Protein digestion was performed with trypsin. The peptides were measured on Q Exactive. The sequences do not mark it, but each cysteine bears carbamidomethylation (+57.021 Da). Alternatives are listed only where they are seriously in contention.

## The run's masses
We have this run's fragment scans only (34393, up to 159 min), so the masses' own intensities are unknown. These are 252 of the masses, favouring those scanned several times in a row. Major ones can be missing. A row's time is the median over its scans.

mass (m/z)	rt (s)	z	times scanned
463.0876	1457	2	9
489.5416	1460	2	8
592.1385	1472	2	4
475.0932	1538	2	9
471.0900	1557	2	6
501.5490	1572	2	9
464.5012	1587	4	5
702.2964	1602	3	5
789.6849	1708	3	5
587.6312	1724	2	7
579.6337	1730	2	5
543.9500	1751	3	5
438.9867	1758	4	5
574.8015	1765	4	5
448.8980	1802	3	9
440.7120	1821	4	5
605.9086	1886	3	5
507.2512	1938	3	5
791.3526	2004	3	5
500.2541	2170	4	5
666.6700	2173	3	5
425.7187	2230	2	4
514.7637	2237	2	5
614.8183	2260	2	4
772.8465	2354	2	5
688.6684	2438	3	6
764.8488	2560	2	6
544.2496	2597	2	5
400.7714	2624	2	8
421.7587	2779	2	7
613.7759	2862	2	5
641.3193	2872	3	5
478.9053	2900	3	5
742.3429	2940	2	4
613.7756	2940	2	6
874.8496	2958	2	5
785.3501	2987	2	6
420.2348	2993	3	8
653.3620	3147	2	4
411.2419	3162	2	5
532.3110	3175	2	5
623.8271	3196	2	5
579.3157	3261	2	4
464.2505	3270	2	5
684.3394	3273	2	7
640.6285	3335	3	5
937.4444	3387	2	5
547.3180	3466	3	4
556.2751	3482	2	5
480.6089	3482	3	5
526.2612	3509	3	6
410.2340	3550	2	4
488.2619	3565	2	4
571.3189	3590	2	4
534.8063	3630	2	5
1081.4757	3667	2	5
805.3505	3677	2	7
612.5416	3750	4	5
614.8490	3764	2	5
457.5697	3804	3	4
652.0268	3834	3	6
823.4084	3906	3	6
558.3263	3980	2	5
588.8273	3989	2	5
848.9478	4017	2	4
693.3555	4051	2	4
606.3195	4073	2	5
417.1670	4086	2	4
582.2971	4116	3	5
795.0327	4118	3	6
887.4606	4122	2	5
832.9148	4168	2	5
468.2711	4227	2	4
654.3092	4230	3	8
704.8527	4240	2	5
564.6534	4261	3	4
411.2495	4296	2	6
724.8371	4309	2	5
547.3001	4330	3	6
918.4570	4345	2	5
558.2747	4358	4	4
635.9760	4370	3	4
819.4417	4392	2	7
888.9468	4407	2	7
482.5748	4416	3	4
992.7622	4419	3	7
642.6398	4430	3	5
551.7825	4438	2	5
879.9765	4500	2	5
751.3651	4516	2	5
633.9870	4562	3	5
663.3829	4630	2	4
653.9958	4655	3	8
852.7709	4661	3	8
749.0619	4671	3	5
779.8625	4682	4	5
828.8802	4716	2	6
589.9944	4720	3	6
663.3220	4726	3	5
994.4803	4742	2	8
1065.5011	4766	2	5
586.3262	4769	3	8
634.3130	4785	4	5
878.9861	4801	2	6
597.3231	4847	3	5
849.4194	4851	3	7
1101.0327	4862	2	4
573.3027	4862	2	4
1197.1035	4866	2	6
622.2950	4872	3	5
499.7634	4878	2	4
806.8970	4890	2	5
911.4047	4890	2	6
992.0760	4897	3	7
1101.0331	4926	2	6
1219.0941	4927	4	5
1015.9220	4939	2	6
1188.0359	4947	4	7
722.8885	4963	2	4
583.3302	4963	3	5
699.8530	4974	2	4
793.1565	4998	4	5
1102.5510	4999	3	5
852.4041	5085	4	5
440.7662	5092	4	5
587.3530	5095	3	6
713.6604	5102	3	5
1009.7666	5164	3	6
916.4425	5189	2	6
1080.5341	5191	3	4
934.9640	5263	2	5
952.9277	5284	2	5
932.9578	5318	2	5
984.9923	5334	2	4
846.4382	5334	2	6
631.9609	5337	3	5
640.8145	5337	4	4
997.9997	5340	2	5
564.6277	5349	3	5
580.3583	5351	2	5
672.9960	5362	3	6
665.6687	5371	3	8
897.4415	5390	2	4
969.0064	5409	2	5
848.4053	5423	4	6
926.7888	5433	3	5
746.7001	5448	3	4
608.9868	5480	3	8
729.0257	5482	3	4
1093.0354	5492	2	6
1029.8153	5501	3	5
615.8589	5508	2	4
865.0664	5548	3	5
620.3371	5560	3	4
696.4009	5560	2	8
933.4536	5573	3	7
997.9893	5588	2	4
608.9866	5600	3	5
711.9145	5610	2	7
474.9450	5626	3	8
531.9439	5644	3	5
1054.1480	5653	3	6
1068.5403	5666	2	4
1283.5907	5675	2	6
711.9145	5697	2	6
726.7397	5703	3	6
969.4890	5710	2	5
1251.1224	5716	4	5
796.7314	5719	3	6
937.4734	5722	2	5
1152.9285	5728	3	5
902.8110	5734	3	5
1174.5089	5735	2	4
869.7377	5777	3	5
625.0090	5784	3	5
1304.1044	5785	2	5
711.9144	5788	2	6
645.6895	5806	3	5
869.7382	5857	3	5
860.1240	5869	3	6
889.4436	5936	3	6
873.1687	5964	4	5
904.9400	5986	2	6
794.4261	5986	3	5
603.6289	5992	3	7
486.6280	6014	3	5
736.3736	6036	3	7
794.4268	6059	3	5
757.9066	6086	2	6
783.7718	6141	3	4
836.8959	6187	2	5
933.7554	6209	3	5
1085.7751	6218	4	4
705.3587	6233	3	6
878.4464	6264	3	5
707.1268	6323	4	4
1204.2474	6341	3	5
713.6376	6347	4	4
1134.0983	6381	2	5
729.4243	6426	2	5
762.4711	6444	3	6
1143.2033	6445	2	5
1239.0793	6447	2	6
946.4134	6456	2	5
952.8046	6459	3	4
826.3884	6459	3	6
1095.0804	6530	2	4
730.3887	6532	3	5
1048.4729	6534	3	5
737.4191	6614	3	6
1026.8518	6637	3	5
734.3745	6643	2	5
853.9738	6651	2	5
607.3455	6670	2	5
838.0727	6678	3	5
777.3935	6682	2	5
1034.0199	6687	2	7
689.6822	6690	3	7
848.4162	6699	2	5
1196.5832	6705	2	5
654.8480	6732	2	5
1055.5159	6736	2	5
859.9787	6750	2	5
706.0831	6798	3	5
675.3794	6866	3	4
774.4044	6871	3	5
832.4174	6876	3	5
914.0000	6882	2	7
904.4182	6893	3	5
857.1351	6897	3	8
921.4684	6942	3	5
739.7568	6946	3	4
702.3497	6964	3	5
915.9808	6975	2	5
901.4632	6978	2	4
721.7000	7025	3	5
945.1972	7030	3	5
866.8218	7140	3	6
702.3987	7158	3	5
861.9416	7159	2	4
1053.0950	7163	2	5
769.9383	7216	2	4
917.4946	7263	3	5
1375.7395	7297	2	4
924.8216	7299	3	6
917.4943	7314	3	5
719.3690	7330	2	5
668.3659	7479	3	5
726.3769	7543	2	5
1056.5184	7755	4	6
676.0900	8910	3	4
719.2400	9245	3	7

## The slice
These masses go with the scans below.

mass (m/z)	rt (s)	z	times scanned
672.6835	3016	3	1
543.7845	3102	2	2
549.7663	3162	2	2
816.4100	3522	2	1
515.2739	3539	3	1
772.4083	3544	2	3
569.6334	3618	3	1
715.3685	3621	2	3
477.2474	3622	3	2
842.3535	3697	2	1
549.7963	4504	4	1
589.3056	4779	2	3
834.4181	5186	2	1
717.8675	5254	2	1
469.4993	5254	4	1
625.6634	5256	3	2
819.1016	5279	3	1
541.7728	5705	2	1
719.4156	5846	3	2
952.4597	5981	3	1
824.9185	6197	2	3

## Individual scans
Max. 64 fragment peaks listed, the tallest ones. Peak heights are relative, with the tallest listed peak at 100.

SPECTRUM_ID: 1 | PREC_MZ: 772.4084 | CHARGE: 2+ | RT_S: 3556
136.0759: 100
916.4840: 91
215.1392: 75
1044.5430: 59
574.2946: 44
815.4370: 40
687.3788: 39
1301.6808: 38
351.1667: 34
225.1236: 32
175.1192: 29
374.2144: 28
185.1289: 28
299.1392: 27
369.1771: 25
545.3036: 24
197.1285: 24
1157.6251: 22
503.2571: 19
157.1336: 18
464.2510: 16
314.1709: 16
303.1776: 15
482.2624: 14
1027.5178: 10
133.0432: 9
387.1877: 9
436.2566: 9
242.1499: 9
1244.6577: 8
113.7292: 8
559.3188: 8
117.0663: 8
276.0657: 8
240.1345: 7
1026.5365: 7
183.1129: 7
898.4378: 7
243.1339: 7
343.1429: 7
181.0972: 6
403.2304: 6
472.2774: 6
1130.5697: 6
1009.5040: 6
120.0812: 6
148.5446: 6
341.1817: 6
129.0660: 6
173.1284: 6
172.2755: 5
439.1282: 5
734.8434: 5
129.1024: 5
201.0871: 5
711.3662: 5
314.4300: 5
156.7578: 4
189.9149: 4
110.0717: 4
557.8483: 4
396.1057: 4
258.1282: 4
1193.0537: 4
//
Assigned peaks: y1+ = 175.1192 | y2+ = 303.1776 | y3+ = 374.2144 | y4+ = 503.2571 | y5+ = 574.2946 | y6+ = 687.3788 | y7+ = 815.4370 | y8+ = 916.4840 | y9+ = 1044.5430 | y10+ = 1157.6251 | y11+ = 1244.6577 | y12+ = 1301.6808 | b2+ = 243.1339 | b4+ = 387.1877 | y9-H2O+ = 1026.5365 | y9-NH3+ = 1027.5178 | b2-H2O+ = 225.1236 | b4-H2O+ = 369.1771 | b5-H2O+ = 482.2624 | b7-H2O+ = 711.3662 | a2+ = 215.1392 | int(LA-CO) = 157.1336 | int(LA) = 185.1289 | int(AE) = 201.0871 | int(LQ) = 242.1499 | int(LAE) = 314.1709
Possible identities:
  EIGSLQTQLAEAQR, 0.99

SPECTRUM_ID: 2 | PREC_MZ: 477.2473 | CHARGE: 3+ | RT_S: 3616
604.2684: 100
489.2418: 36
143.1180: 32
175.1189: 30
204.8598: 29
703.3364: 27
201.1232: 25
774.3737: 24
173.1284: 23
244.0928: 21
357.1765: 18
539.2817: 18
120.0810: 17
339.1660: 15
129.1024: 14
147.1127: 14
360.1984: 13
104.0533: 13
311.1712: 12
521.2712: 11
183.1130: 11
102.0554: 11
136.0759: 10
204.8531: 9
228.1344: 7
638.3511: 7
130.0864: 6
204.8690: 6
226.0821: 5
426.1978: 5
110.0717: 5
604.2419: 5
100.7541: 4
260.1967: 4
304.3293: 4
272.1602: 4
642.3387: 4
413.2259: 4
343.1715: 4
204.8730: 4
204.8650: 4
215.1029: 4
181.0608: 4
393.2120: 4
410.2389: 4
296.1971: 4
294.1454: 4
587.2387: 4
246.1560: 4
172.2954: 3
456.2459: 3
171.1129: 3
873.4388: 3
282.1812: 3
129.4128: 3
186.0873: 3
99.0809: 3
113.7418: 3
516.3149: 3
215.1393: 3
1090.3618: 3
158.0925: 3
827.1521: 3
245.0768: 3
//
Assigned peaks: y1+ = 175.1189 | y2+ = 246.1560 | y3+ = 360.1984 | y4+ = 489.2418 | y5+ = 604.2684 | y6+ = 703.3364 | y7+ = 774.3737 | y8+ = 873.4388 | b2+ = 244.0928 | b3+ = 357.1765 | b4+ = 456.2459 | y1-NH3+ = 158.0925 | y3-NH3+ = 343.1715 | y5-NH3+ = 587.2387 | y12-NH3++ = 642.3387 | b2-H2O+ = 226.0821 | b3-H2O+ = 339.1660 | b5-H2O+ = 539.2817 | b6-H2O+ = 638.3511 | a1+ = 102.0554 | int(VA-CO) = 143.1180 | int(VA) = 171.1129 | int(VT-CO) = 173.1284 | int(VT-H2O) = 183.1130 | int(NA) = 186.0873 | int(VT) = 201.1232 | int(VD) = 215.1029 | int(NI) = 228.1344 | int(DE) = 245.0768 | int(TVA) = 272.1602
Possible identities:
  ENIVTVAVDENAR, 0.99

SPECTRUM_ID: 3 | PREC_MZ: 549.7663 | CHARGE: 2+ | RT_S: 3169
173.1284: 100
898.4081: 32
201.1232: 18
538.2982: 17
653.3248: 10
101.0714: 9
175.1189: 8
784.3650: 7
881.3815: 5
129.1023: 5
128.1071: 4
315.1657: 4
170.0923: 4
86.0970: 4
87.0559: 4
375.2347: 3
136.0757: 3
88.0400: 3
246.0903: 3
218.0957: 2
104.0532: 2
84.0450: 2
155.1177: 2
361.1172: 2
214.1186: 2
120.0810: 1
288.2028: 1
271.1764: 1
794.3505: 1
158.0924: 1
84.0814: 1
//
Assigned peaks: y1+ = 175.1189 | y2+ = 288.2028 | y3+ = 375.2347 | y4+ = 538.2982 | y5+ = 653.3248 | y6+ = 784.3650 | y7+ = 898.4081 | b2+ = 201.1232 | b3+ = 315.1657 | y1-NH3+ = 158.0924 | y2-NH3+ = 271.1764 | y7-NH3+ = 881.3815 | a2+ = 173.1284 | int(VN) = 214.1186 | int(NM-CO) = 218.0957 | int(NM) = 246.0903 | int(NMD) = 361.1172 | immonium L/I = 86.0970 | immonium N = 87.0559 | immonium D = 88.0400 | immonium M = 104.0532 | immonium Y = 136.0757
Possible identities:
  TVNMDYSLR, 0.99

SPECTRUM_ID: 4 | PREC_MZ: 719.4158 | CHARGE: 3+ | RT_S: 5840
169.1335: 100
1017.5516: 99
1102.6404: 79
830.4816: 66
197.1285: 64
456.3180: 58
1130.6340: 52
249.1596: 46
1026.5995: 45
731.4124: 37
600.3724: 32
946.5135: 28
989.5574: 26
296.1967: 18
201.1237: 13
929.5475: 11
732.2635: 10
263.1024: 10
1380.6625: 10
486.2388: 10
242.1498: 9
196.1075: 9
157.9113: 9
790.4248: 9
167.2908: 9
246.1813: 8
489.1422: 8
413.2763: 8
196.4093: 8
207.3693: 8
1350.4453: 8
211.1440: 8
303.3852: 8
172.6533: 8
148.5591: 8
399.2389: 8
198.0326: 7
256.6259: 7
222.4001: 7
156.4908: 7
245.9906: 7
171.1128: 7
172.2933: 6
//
Assigned peaks: y2+ = 246.1813 | y4+ = 456.3180 | y6+ = 600.3724 | y7+ = 731.4124 | y8+ = 830.4816 | y9+ = 929.5475 | y10+ = 1026.5995 | b6+ = 790.4248 | b8+ = 946.5135 | b9+ = 1017.5516 | b10+ = 1130.6340 | a9+ = 989.5574 | a10+ = 1102.6404 | int(PV-CO) = 169.1335 | int(PV) = 197.1285 | int(IP) = 211.1440 | int(GAI) = 242.1498 | int(PVV) = 296.1967
Possible identities:
  LFRPFEVGAIPVVMGSPLVK, 0.99

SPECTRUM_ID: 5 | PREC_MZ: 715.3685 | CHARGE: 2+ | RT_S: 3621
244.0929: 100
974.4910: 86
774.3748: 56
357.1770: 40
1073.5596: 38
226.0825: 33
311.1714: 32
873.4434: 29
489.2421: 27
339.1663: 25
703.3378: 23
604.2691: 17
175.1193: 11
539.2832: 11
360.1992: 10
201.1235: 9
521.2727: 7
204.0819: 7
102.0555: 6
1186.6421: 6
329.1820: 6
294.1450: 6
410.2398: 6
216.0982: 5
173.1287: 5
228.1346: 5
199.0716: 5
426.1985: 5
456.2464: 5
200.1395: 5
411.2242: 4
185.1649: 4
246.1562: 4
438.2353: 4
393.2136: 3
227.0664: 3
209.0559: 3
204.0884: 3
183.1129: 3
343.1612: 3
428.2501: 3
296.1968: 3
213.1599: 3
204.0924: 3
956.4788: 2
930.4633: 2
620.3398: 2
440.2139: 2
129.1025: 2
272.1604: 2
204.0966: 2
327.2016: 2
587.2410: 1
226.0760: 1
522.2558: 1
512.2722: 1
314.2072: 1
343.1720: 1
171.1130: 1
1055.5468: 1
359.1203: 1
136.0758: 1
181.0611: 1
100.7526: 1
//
Same neutral mass as scan 2, in a different charge state and at about the same time. Recurring here: that scan's y1+, y2+, y3+, y4+, y5+, y6+, y7+ and y8+.
Assigned peaks: y1+ = 175.1193 | y2+ = 246.1562 | y3+ = 360.1992 | y4+ = 489.2421 | y5+ = 604.2691 | y6+ = 703.3378 | y7+ = 774.3748 | y8+ = 873.4434 | y9+ = 974.4910 | y10+ = 1073.5596 | y11+ = 1186.6421 | b2+ = 244.0929 | b3+ = 357.1770 | b4+ = 456.2464 | y3-NH3+ = 343.1720 | y5-NH3+ = 587.2410 | y9-H2O+ = 956.4788 | y10-H2O+ = 1055.5468 | b2-H2O+ = 226.0825 | b2-NH3+ = 227.0664 | b3-H2O+ = 339.1663 | b4-H2O+ = 438.2353 | b5-H2O+ = 539.2832 | a1+ = 102.0555 | a2+ = 216.0982 | a3+ = 329.1820 | a4+ = 428.2501 | int(VA) = 171.1130 | int(VT-CO) = 173.1287 | int(VT-H2O) = 183.1129 | int(IV-CO) = 185.1649 | int(NI-CO) = 200.1395 | int(VT) = 201.1235 | int(IV) = 213.1599 | int(NI) = 228.1346 | int(TVA) = 272.1604 | int(IVT-H2O) = 296.1968 | int(IVT) = 314.2072 | int(NIV) = 327.2016 | int(DEN) = 359.1203
Possible identities:
  ENIVTVAVDENAR, 0.99

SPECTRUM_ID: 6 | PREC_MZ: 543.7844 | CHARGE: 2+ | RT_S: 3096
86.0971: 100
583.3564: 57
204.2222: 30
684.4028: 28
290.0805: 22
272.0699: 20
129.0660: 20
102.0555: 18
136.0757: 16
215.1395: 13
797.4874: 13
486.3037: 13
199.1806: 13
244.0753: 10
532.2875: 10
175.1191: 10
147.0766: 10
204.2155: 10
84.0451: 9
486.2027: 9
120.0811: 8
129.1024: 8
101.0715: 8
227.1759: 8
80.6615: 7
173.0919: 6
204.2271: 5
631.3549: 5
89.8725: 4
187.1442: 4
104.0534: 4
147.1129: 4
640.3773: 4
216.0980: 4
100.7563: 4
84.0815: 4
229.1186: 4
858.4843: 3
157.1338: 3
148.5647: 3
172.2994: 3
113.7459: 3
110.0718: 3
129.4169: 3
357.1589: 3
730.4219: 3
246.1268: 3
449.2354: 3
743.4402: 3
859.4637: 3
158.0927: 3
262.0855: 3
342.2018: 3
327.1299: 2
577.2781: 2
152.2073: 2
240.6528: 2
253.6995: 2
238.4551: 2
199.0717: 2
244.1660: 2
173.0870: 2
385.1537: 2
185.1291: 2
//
Assigned peaks: y1+ = 175.1191 | y4+ = 486.3037 | y5+ = 583.3564 | y6+ = 684.4028 | y7+ = 797.4874 | b2+ = 290.0805 | y1-NH3+ = 158.0927 | b2-H2O+ = 272.0699 | b3-H2O+ = 385.1537 | b4-H2O+ = 486.2027 | a1+ = 102.0555 | a2+ = 262.0855 | int(IT-CO) = 187.1442 | int(IT) = 215.1395 | immonium E-H2O = 84.0451 | immonium L/I = 86.0971
Possible identities:
  ECITPPTLR, 0.99

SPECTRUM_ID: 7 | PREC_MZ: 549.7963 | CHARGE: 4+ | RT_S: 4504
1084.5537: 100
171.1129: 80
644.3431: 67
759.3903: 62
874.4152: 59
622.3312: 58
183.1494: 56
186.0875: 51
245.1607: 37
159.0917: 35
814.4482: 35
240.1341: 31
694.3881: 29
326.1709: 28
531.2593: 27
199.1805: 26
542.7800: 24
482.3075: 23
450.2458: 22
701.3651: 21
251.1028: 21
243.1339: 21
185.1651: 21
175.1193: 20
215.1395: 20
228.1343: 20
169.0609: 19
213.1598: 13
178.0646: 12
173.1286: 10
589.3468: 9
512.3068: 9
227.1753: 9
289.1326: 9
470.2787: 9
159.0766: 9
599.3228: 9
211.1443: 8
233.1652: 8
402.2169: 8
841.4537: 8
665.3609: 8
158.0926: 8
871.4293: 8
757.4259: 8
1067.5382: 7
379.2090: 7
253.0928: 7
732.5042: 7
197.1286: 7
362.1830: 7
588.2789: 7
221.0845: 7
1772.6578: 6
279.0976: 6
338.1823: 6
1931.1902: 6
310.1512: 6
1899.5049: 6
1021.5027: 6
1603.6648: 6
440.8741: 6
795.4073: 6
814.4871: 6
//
Assigned peaks: y1+ = 175.1193 | y3+ = 379.2090 | y4+ = 450.2458 | y6+ = 622.3312 | y7+ = 759.3903 | y8+ = 874.4152 | y10+ = 1084.5537 | y10++ = 542.7800 | b2+ = 289.1326 | b3+ = 402.2169 | b4+ = 531.2593 | b5+ = 644.3431 | b6+ = 757.4259 | b7+ = 814.4482 | y1-NH3+ = 158.0926 | int(IG) = 171.1129 | int(PI-CO) = 183.1494 | int(GQ) = 186.0875 | int(LI-CO) = 199.1805 | int(PI) = 211.1443 | int(LE-CO) = 215.1395 | int(LI) = 227.1753 | int(GLG) = 228.1343 | int(LE) = 243.1339 | int(DH) = 253.0928 | int(HAT) = 310.1512 | int(PID) = 326.1709
Possible identities:
  CKLELIGLGQPIDHATAFGR, 0.99

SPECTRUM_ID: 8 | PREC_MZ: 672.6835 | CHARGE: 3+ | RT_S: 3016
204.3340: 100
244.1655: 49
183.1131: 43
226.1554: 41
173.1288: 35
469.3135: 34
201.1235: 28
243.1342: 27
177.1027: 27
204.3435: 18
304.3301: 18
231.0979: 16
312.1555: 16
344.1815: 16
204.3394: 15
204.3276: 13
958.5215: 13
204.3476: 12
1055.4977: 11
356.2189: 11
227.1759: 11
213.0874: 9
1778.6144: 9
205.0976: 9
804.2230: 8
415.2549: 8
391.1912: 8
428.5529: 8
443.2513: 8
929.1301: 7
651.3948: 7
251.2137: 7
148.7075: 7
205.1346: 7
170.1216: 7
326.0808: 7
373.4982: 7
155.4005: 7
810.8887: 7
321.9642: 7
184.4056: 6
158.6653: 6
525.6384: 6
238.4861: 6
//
Assigned peaks: y2+ = 244.1655 | y4+ = 469.3135 | y9+ = 958.5215 | b2+ = 201.1235 | b4+ = 443.2513 | y2-H2O+ = 226.1554 | b2-H2O+ = 183.1131 | b3-H2O+ = 312.1555 | a2+ = 173.1288 | a4+ = 415.2549 | int(TEL) = 344.1815 | int(ELL) = 356.2189
Possible identities:
  VTELLVNCESTETAPKPK, 0.90

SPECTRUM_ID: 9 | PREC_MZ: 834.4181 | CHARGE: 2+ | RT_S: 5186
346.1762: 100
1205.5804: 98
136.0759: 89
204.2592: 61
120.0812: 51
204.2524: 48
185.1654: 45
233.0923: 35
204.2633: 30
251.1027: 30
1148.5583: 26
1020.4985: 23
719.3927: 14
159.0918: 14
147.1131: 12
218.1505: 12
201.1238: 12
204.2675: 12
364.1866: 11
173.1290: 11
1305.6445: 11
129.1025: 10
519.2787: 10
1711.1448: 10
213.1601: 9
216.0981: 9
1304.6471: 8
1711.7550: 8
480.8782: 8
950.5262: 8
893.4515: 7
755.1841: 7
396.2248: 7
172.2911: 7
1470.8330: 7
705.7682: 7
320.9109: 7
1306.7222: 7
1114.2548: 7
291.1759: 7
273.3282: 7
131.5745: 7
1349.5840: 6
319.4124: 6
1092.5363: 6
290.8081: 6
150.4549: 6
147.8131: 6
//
Assigned peaks: y1+ = 147.1131 | y2+ = 218.1505 | y5+ = 519.2787 | y7+ = 719.3927 | y9+ = 1020.4985 | y11+ = 1148.5583 | y12+ = 1205.5804 | y13+ = 1304.6471 | b2+ = 251.1027 | b3+ = 364.1866 | y1-H2O+ = 129.1025 | y2-NH3+ = 201.1238 | b2-H2O+ = 233.0923 | b3-H2O+ = 346.1762 | int(LV-CO) = 185.1654 | int(LV) = 213.1601 | immonium Y = 136.0759 | immonium W = 159.0918 | y13+ isotope = 1305.6445
Possible identities:
  YSLVGGAWDSISDVAK, 0.99

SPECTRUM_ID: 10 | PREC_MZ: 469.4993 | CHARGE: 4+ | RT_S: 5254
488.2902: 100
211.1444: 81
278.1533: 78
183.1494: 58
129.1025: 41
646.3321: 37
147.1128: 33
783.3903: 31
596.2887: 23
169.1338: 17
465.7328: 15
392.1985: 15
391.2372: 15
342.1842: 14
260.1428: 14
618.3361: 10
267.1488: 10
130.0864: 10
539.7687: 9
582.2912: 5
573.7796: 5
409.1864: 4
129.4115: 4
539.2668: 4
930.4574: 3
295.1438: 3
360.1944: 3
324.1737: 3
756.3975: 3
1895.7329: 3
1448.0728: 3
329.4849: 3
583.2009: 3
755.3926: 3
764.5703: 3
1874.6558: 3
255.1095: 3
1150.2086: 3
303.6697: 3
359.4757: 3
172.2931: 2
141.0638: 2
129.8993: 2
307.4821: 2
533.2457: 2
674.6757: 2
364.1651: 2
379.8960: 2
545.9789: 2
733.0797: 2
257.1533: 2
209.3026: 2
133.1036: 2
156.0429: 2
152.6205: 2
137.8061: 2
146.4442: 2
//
Assigned peaks: y1+ = 147.1128 | y2+ = 278.1533 | y3+ = 391.2372 | y4+ = 488.2902 | b5+ = 533.2457 | b6+ = 646.3321 | b7+ = 783.3903 | b7++ = 392.1985 | b8+ = 930.4574 | b8++ = 465.7328 | b9++ = 539.2668 | b10++ = 596.2887 | y1-H2O+ = 129.1025 | y1-NH3+ = 130.0864 | y2-H2O+ = 260.1428 | b2-NH3+ = 255.1095 | a6+ = 618.3361 | a7+ = 755.3926 | int(PL-CO) = 183.1494 | int(PL) = 211.1444 | int(FF-CO) = 267.1488 | int(FF) = 295.1438 | int(PLM) = 342.1842 | int(FFN) = 409.1864
Possible identities:
  DRFGGLHFFNPVPLMK, 0.99

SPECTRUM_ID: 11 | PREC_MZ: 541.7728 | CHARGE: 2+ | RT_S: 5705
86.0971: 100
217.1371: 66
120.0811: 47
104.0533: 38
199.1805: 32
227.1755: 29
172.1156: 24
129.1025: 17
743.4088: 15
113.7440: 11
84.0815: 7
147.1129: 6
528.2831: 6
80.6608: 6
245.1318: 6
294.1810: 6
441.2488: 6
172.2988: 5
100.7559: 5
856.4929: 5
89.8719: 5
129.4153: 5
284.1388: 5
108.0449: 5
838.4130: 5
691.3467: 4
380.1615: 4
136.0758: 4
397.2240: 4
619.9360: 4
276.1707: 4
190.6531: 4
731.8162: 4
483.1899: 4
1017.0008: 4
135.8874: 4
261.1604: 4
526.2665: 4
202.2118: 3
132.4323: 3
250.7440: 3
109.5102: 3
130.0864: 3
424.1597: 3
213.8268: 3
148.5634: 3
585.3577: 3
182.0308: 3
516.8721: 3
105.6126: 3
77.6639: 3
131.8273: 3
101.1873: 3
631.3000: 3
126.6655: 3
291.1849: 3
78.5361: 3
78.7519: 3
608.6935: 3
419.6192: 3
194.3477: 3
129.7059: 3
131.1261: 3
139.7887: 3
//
Assigned peaks: y1+ = 147.1129 | y2+ = 294.1810 | y3+ = 441.2488 | y4+ = 528.2831 | y5+ = 691.3467 | y6+ = 838.4130 | b2+ = 245.1318 | y1-H2O+ = 129.1025 | y1-NH3+ = 130.0864 | y2-H2O+ = 276.1707 | a2+ = 217.1371 | int(LF) = 261.1604 | immonium K-NH3 = 84.0815 | immonium L/I = 86.0971 | immonium M = 104.0533 | immonium F = 120.0811 | immonium Y = 136.0758
Possible identities:
  MLFYSFFK, 0.99

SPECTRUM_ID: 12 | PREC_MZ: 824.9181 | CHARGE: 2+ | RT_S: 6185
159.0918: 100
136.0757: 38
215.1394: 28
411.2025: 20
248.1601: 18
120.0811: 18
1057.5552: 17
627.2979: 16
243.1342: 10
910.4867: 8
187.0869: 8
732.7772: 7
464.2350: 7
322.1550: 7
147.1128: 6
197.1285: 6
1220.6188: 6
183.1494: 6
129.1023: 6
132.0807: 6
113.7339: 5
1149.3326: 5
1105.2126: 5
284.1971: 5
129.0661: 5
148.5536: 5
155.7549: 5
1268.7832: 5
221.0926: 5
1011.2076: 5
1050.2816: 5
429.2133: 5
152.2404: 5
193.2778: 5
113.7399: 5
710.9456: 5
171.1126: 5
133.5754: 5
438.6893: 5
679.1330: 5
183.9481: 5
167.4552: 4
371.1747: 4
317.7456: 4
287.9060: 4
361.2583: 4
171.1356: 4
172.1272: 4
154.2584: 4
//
Assigned peaks: y1+ = 147.1128 | y2+ = 248.1601 | y4+ = 464.2350 | y5+ = 627.2979 | y8+ = 910.4867 | y9+ = 1057.5552 | y10+ = 1220.6188 | b2+ = 243.1342 | b3+ = 429.2133 | y1-H2O+ = 129.1023 | b3-H2O+ = 411.2025 | a2+ = 215.1394 | int(GL) = 171.1126 | int(GLL) = 284.1971 | immonium F = 120.0811 | immonium Y = 136.0757 | immonium W = 159.0918
Possible identities:
  EIWYFGLLYTDTK, 0.99

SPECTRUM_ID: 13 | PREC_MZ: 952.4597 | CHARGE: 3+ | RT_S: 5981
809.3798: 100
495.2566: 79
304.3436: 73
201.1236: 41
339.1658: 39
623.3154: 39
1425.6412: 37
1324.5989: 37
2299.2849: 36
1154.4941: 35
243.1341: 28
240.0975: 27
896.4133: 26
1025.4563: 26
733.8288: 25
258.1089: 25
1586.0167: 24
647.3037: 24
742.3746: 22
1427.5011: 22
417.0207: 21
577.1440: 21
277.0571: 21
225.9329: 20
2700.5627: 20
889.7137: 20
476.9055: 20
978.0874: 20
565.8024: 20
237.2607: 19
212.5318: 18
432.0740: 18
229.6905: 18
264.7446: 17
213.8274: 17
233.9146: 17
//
Assigned peaks: y5+ = 495.2566 | y7+ = 623.3154 | y9+ = 809.3798 | y10+ = 896.4133 | y11+ = 1025.4563 | y12+ = 1154.4941 | y14+ = 1324.5989 | y15+ = 1425.6412 | b2+ = 258.1089 | b7+ = 742.3746 | y2-NH3+ = 201.1236 | b2-H2O+ = 240.0975 | b3-H2O+ = 339.1658 | int(LE) = 243.1341
Possible identities:
  EQVQSLGAEFLEVTGIEESGEGAGGYAK, 0.90

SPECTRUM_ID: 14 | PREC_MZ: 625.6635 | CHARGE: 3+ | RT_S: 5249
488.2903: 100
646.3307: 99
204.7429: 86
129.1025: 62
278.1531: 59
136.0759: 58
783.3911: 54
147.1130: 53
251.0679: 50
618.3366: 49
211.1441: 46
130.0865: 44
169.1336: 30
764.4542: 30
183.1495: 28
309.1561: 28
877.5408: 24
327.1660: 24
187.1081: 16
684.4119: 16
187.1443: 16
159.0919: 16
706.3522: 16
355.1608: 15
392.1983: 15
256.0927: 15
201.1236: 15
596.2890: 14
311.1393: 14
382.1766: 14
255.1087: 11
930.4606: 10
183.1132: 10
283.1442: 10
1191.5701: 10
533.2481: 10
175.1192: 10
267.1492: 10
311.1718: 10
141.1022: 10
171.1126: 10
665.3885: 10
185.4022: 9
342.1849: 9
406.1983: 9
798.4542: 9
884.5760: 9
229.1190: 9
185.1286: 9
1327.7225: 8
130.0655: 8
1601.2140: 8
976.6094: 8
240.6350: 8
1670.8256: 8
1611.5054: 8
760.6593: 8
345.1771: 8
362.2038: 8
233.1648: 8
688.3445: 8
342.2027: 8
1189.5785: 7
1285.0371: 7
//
Same neutral mass as scan 10, in a different charge state and at about the same time. Shared peaks include scan 10's b6+, b7+, b7++, b8+, b10++, y1+, y2+ and y4+.
Assigned peaks: y1+ = 147.1130 | y2+ = 278.1531 | y4+ = 488.2903 | y6+ = 684.4119 | y7+ = 798.4542 | b5+ = 533.2481 | b6+ = 646.3307 | b7+ = 783.3911 | b7++ = 392.1983 | b8+ = 930.4606 | b10+ = 1191.5701 | b10++ = 596.2890 | y1-H2O+ = 129.1025 | y1-NH3+ = 130.0865 | b2-NH3+ = 255.1087 | a6+ = 618.3366 | int(NPV) = 311.1718 | int(PLM) = 342.1849
Possible identities:
  DRFGGLHFFNPVPLMK, 0.99

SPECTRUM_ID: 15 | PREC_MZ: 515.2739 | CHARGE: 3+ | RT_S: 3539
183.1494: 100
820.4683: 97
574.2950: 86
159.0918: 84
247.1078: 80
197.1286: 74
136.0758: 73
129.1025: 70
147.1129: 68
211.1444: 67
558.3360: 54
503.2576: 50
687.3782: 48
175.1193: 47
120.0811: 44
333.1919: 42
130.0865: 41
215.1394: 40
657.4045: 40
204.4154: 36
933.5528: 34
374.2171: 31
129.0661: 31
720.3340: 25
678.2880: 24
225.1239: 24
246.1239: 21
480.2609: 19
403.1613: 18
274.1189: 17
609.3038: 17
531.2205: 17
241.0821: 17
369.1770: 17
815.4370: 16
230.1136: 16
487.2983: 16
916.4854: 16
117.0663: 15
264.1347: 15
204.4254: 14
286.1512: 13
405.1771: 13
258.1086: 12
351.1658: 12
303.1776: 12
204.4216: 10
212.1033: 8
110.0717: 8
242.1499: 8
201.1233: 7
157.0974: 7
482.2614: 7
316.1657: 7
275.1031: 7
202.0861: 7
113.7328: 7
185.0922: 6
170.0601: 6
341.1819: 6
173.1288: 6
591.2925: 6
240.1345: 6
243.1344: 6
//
The same neutral mass as scan 1, in a different charge state and at about the same time. Recurring here: scan 1's y1+, y2+, y3+, y4+, y5+, y6+, y7+ and y8+.
Assigned peaks: y1+ = 175.1193 | y2+ = 303.1776 | y3+ = 374.2171 | y4+ = 503.2576 | y5+ = 574.2950 | y6+ = 687.3782 | y7+ = 815.4370 | y8+ = 916.4854 | b2+ = 243.1344 | y2-NH3+ = 286.1512 | b2-H2O+ = 225.1239 | b4-H2O+ = 369.1770 | b5-H2O+ = 482.2614 | a2+ = 215.1394
Possible identities:
  EIGSLQTQLAEAQR, 0.99

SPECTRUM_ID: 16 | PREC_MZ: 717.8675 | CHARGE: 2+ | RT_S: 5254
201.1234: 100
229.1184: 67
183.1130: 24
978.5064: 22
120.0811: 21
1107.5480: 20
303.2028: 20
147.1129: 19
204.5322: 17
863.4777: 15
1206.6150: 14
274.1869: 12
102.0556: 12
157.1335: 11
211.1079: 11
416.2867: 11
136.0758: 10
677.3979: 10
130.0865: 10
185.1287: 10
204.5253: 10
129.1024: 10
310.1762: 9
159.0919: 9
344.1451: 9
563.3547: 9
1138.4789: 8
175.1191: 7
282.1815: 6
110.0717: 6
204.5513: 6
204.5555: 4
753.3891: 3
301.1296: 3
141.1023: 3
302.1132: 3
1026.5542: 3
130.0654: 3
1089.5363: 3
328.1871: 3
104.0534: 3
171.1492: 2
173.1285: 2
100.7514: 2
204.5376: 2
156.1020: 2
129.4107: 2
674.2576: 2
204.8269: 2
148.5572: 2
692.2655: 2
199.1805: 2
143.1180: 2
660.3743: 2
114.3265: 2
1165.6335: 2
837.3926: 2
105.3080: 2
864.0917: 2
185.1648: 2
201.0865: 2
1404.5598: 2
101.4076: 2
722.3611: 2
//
Assigned peaks: y1+ = 147.1129 | y3+ = 303.2028 | y4+ = 416.2867 | y5+ = 563.3547 | y6+ = 677.3979 | y7+ = 863.4777 | y8+ = 978.5064 | y9+ = 1107.5480 | y10+ = 1206.6150 | b2+ = 229.1184 | b3+ = 328.1871 | y1-H2O+ = 129.1024 | y1-NH3+ = 130.0865 | y6-NH3+ = 660.3743 | y9-H2O+ = 1089.5363 | b2-H2O+ = 211.1079 | b3-H2O+ = 310.1762 | a1+ = 102.0556 | a2+ = 201.1234 | int(WN) = 301.1296 | int(DW) = 302.1132 | int(VED) = 344.1451 | immonium F = 120.0811 | immonium W = 159.0919
Possible identities:
  EVVEDWNFLGVK, 0.99

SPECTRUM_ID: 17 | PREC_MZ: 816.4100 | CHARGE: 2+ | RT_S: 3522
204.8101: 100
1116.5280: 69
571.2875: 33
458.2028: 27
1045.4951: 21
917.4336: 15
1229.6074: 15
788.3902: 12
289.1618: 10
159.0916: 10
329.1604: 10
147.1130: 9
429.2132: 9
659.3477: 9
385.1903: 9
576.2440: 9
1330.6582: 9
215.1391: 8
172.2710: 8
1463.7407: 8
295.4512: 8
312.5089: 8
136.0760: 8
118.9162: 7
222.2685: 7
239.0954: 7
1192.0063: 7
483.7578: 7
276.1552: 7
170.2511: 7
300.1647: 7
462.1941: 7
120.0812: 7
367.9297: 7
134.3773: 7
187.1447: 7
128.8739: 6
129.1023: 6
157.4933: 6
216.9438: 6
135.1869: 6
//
Assigned peaks: y2+ = 289.1618 | y5+ = 659.3477 | y6+ = 788.3902 | y7+ = 917.4336 | y8+ = 1045.4951 | y9+ = 1116.5280 | y10+ = 1229.6074 | y11+ = 1330.6582 | b4-H2O+ = 385.1903
Possible identities:
  IGMTLAQEEELQNR, 0.99

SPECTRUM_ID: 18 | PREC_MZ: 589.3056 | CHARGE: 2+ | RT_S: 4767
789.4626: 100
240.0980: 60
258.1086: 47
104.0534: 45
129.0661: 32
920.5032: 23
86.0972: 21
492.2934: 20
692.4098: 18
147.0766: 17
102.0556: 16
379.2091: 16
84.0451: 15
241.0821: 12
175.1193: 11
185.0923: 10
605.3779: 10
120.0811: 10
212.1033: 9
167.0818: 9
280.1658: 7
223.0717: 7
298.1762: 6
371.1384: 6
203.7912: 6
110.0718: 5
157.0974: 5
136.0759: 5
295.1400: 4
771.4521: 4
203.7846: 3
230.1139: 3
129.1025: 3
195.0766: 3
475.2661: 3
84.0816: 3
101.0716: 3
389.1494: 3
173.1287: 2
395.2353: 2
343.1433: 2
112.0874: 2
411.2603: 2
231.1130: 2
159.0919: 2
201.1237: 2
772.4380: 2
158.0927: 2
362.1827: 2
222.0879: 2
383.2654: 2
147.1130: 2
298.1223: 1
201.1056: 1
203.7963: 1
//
Assigned peaks: y1+ = 175.1193 | y3+ = 379.2091 | y4+ = 492.2934 | y5+ = 605.3779 | y6+ = 692.4098 | y7+ = 789.4626 | y7++ = 395.2353 | y8+ = 920.5032 | b2+ = 258.1086 | b3+ = 389.1494 | y1-NH3+ = 158.0927 | y3-NH3+ = 362.1827 | y4-NH3+ = 475.2661 | y7-H2O+ = 771.4521 | y7-NH3+ = 772.4380 | b2-H2O+ = 240.0980 | b2-NH3+ = 241.0821 | b3-H2O+ = 371.1384 | a1+ = 102.0556 | a2+ = 230.1139 | int(PS-CO) = 157.0974 | int(PS-H2O) = 167.0818 | int(SI-CO) = 173.1287 | int(PS) = 185.0923 | int(SI) = 201.1237 | int(PSI-H2O) = 280.1658 | int(PSI) = 298.1762 | int(PSIL) = 411.2603 | immonium E-H2O = 84.0451 | immonium L/I = 86.0972 | immonium Q = 101.0716 | immonium M = 104.0534 | immonium R-NH3 = 112.0874 | immonium F = 120.0811
Possible identities:
  EQMPSILGFR, 0.99

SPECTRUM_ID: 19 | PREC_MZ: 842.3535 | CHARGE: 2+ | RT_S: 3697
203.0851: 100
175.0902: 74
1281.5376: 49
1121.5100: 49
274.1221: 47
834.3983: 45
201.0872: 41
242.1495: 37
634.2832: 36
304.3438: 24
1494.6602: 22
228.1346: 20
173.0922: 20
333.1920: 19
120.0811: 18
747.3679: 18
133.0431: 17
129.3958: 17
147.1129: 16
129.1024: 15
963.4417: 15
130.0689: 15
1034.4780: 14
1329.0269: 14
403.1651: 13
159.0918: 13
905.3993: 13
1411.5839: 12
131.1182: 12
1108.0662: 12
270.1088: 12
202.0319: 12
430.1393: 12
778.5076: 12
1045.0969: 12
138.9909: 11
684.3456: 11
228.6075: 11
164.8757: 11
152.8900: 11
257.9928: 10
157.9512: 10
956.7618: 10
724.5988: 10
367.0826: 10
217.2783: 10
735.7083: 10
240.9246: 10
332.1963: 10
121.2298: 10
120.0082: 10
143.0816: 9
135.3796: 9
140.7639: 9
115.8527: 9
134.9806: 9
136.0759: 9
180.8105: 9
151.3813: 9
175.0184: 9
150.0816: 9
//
Assigned peaks: y1+ = 147.1129 | y2+ = 333.1920 | y5+ = 634.2832 | y6+ = 747.3679 | y7+ = 834.3983 | y8+ = 963.4417 | y9+ = 1034.4780 | y10+ = 1121.5100 | y11+ = 1281.5376 | b2+ = 203.0851 | b3+ = 274.1221 | b4+ = 403.1651 | y1-H2O+ = 129.1024 | a2+ = 175.0902 | int(AA) = 143.0816 | int(AE-CO) = 173.0922 | int(AE) = 201.0872 | immonium C(cam) = 133.0431 | immonium W = 159.0918
Possible identities:
  MAAECSAESLGDEWK, 0.99

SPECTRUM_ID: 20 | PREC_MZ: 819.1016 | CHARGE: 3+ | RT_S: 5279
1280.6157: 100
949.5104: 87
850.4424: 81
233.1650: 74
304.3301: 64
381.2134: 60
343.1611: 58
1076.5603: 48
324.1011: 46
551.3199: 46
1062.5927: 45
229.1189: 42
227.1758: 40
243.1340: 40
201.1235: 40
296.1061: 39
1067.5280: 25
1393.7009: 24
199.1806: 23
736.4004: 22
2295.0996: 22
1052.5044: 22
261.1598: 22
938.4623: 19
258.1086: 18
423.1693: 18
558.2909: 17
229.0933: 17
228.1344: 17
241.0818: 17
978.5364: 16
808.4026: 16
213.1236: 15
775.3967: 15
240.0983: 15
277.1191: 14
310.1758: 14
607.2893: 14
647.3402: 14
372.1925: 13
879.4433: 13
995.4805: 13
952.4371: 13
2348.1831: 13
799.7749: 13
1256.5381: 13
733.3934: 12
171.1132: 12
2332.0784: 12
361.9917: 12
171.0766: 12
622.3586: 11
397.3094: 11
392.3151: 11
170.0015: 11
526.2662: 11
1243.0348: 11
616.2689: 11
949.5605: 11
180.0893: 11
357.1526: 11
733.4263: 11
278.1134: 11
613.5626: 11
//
Assigned peaks: y2+ = 310.1758 | y3+ = 381.2134 | y5+ = 551.3199 | y6+ = 622.3586 | y7+ = 736.4004 | y8+ = 850.4424 | y9+ = 949.5104 | y10+ = 1062.5927 | b5+ = 647.3402 | b6+ = 775.3967 | b7+ = 938.4623 | b8+ = 995.4805 | b9+ = 1052.5044 | b11+ = 1280.6157 | b12+ = 1393.7009 | int(GGL) = 228.1344 | int(YGG) = 278.1134 | int(GGLD) = 343.1611 | int(NNAG) = 357.1526
Possible identities:
  KFLEEQYGGLDILVNNAGIAYK, 0.99

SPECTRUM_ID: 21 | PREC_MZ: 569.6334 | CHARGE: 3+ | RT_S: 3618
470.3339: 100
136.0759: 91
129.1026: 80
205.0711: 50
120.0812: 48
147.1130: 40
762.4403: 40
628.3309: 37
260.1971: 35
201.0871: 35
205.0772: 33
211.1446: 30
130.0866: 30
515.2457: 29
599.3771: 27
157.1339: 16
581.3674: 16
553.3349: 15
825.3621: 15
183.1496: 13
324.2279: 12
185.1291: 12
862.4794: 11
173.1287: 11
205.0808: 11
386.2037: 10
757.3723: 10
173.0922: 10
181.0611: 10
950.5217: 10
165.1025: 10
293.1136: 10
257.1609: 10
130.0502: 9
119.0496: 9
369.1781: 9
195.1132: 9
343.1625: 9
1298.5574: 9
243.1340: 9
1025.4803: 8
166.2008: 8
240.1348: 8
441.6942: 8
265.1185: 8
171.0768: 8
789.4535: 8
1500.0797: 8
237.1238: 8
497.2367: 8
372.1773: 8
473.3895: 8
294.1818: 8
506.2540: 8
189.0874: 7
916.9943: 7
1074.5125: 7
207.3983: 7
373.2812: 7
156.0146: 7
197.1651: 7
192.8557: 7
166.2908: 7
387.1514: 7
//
Assigned peaks: y1+ = 147.1130 | y2+ = 260.1971 | y3+ = 373.2812 | y4+ = 470.3339 | y5+ = 599.3771 | y6+ = 762.4403 | y8+ = 950.5217 | b2+ = 257.1609 | b3+ = 386.2037 | b4+ = 515.2457 | b5+ = 628.3309 | b6+ = 757.3723 | y1-H2O+ = 129.1026 | y1-NH3+ = 130.0866 | y5-H2O+ = 581.3674 | b2-NH3+ = 240.1348 | b3-NH3+ = 369.1781 | b4-H2O+ = 497.2367 | int(ST-H2O) = 171.0768 | int(PL-CO) = 183.1496 | int(ST) = 189.0874 | int(PL) = 211.1446 | int(TY-CO) = 237.1238 | int(EL) = 243.1340 | int(TY) = 265.1185 | int(YE) = 293.1136 | int(PLL) = 324.2279 | int(EEL) = 372.1773 | int(QEE) = 387.1514 | immonium Y = 136.0759
Possible identities:
  KQEELESTYEPLLK, 0.99

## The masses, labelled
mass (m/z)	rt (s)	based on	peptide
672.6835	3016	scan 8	VTELLVNCESTETAPKPK
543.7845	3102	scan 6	ECITPPTLR
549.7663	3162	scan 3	TVNMDYSLR
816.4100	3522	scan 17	IGMTLAQEEELQNR
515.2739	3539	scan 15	EIGSLQTQLAEAQR
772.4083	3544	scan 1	EIGSLQTQLAEAQR
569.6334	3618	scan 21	KQEELESTYEPLLK
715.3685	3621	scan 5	ENIVTVAVDENAR
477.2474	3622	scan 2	ENIVTVAVDENAR
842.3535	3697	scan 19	MAAECSAESLGDEWK
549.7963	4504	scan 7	CKLELIGLGQPIDHATAFGR
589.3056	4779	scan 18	EQMPSILGFR
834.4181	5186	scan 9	YSLVGGAWDSISDVAK
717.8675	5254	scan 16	EVVEDWNFLGVK
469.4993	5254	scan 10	DRFGGLHFFNPVPLMK
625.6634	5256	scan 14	DRFGGLHFFNPVPLMK
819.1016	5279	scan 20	KFLEEQYGGLDILVNNAGIAYK
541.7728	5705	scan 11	MLFYSFFK
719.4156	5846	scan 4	LFRPFEVGAIPVVMGSPLVK
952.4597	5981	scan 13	EQVQSLGAEFLEVTGIEESGEGAGGYAK
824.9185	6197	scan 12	EIWYFGLLYTDTK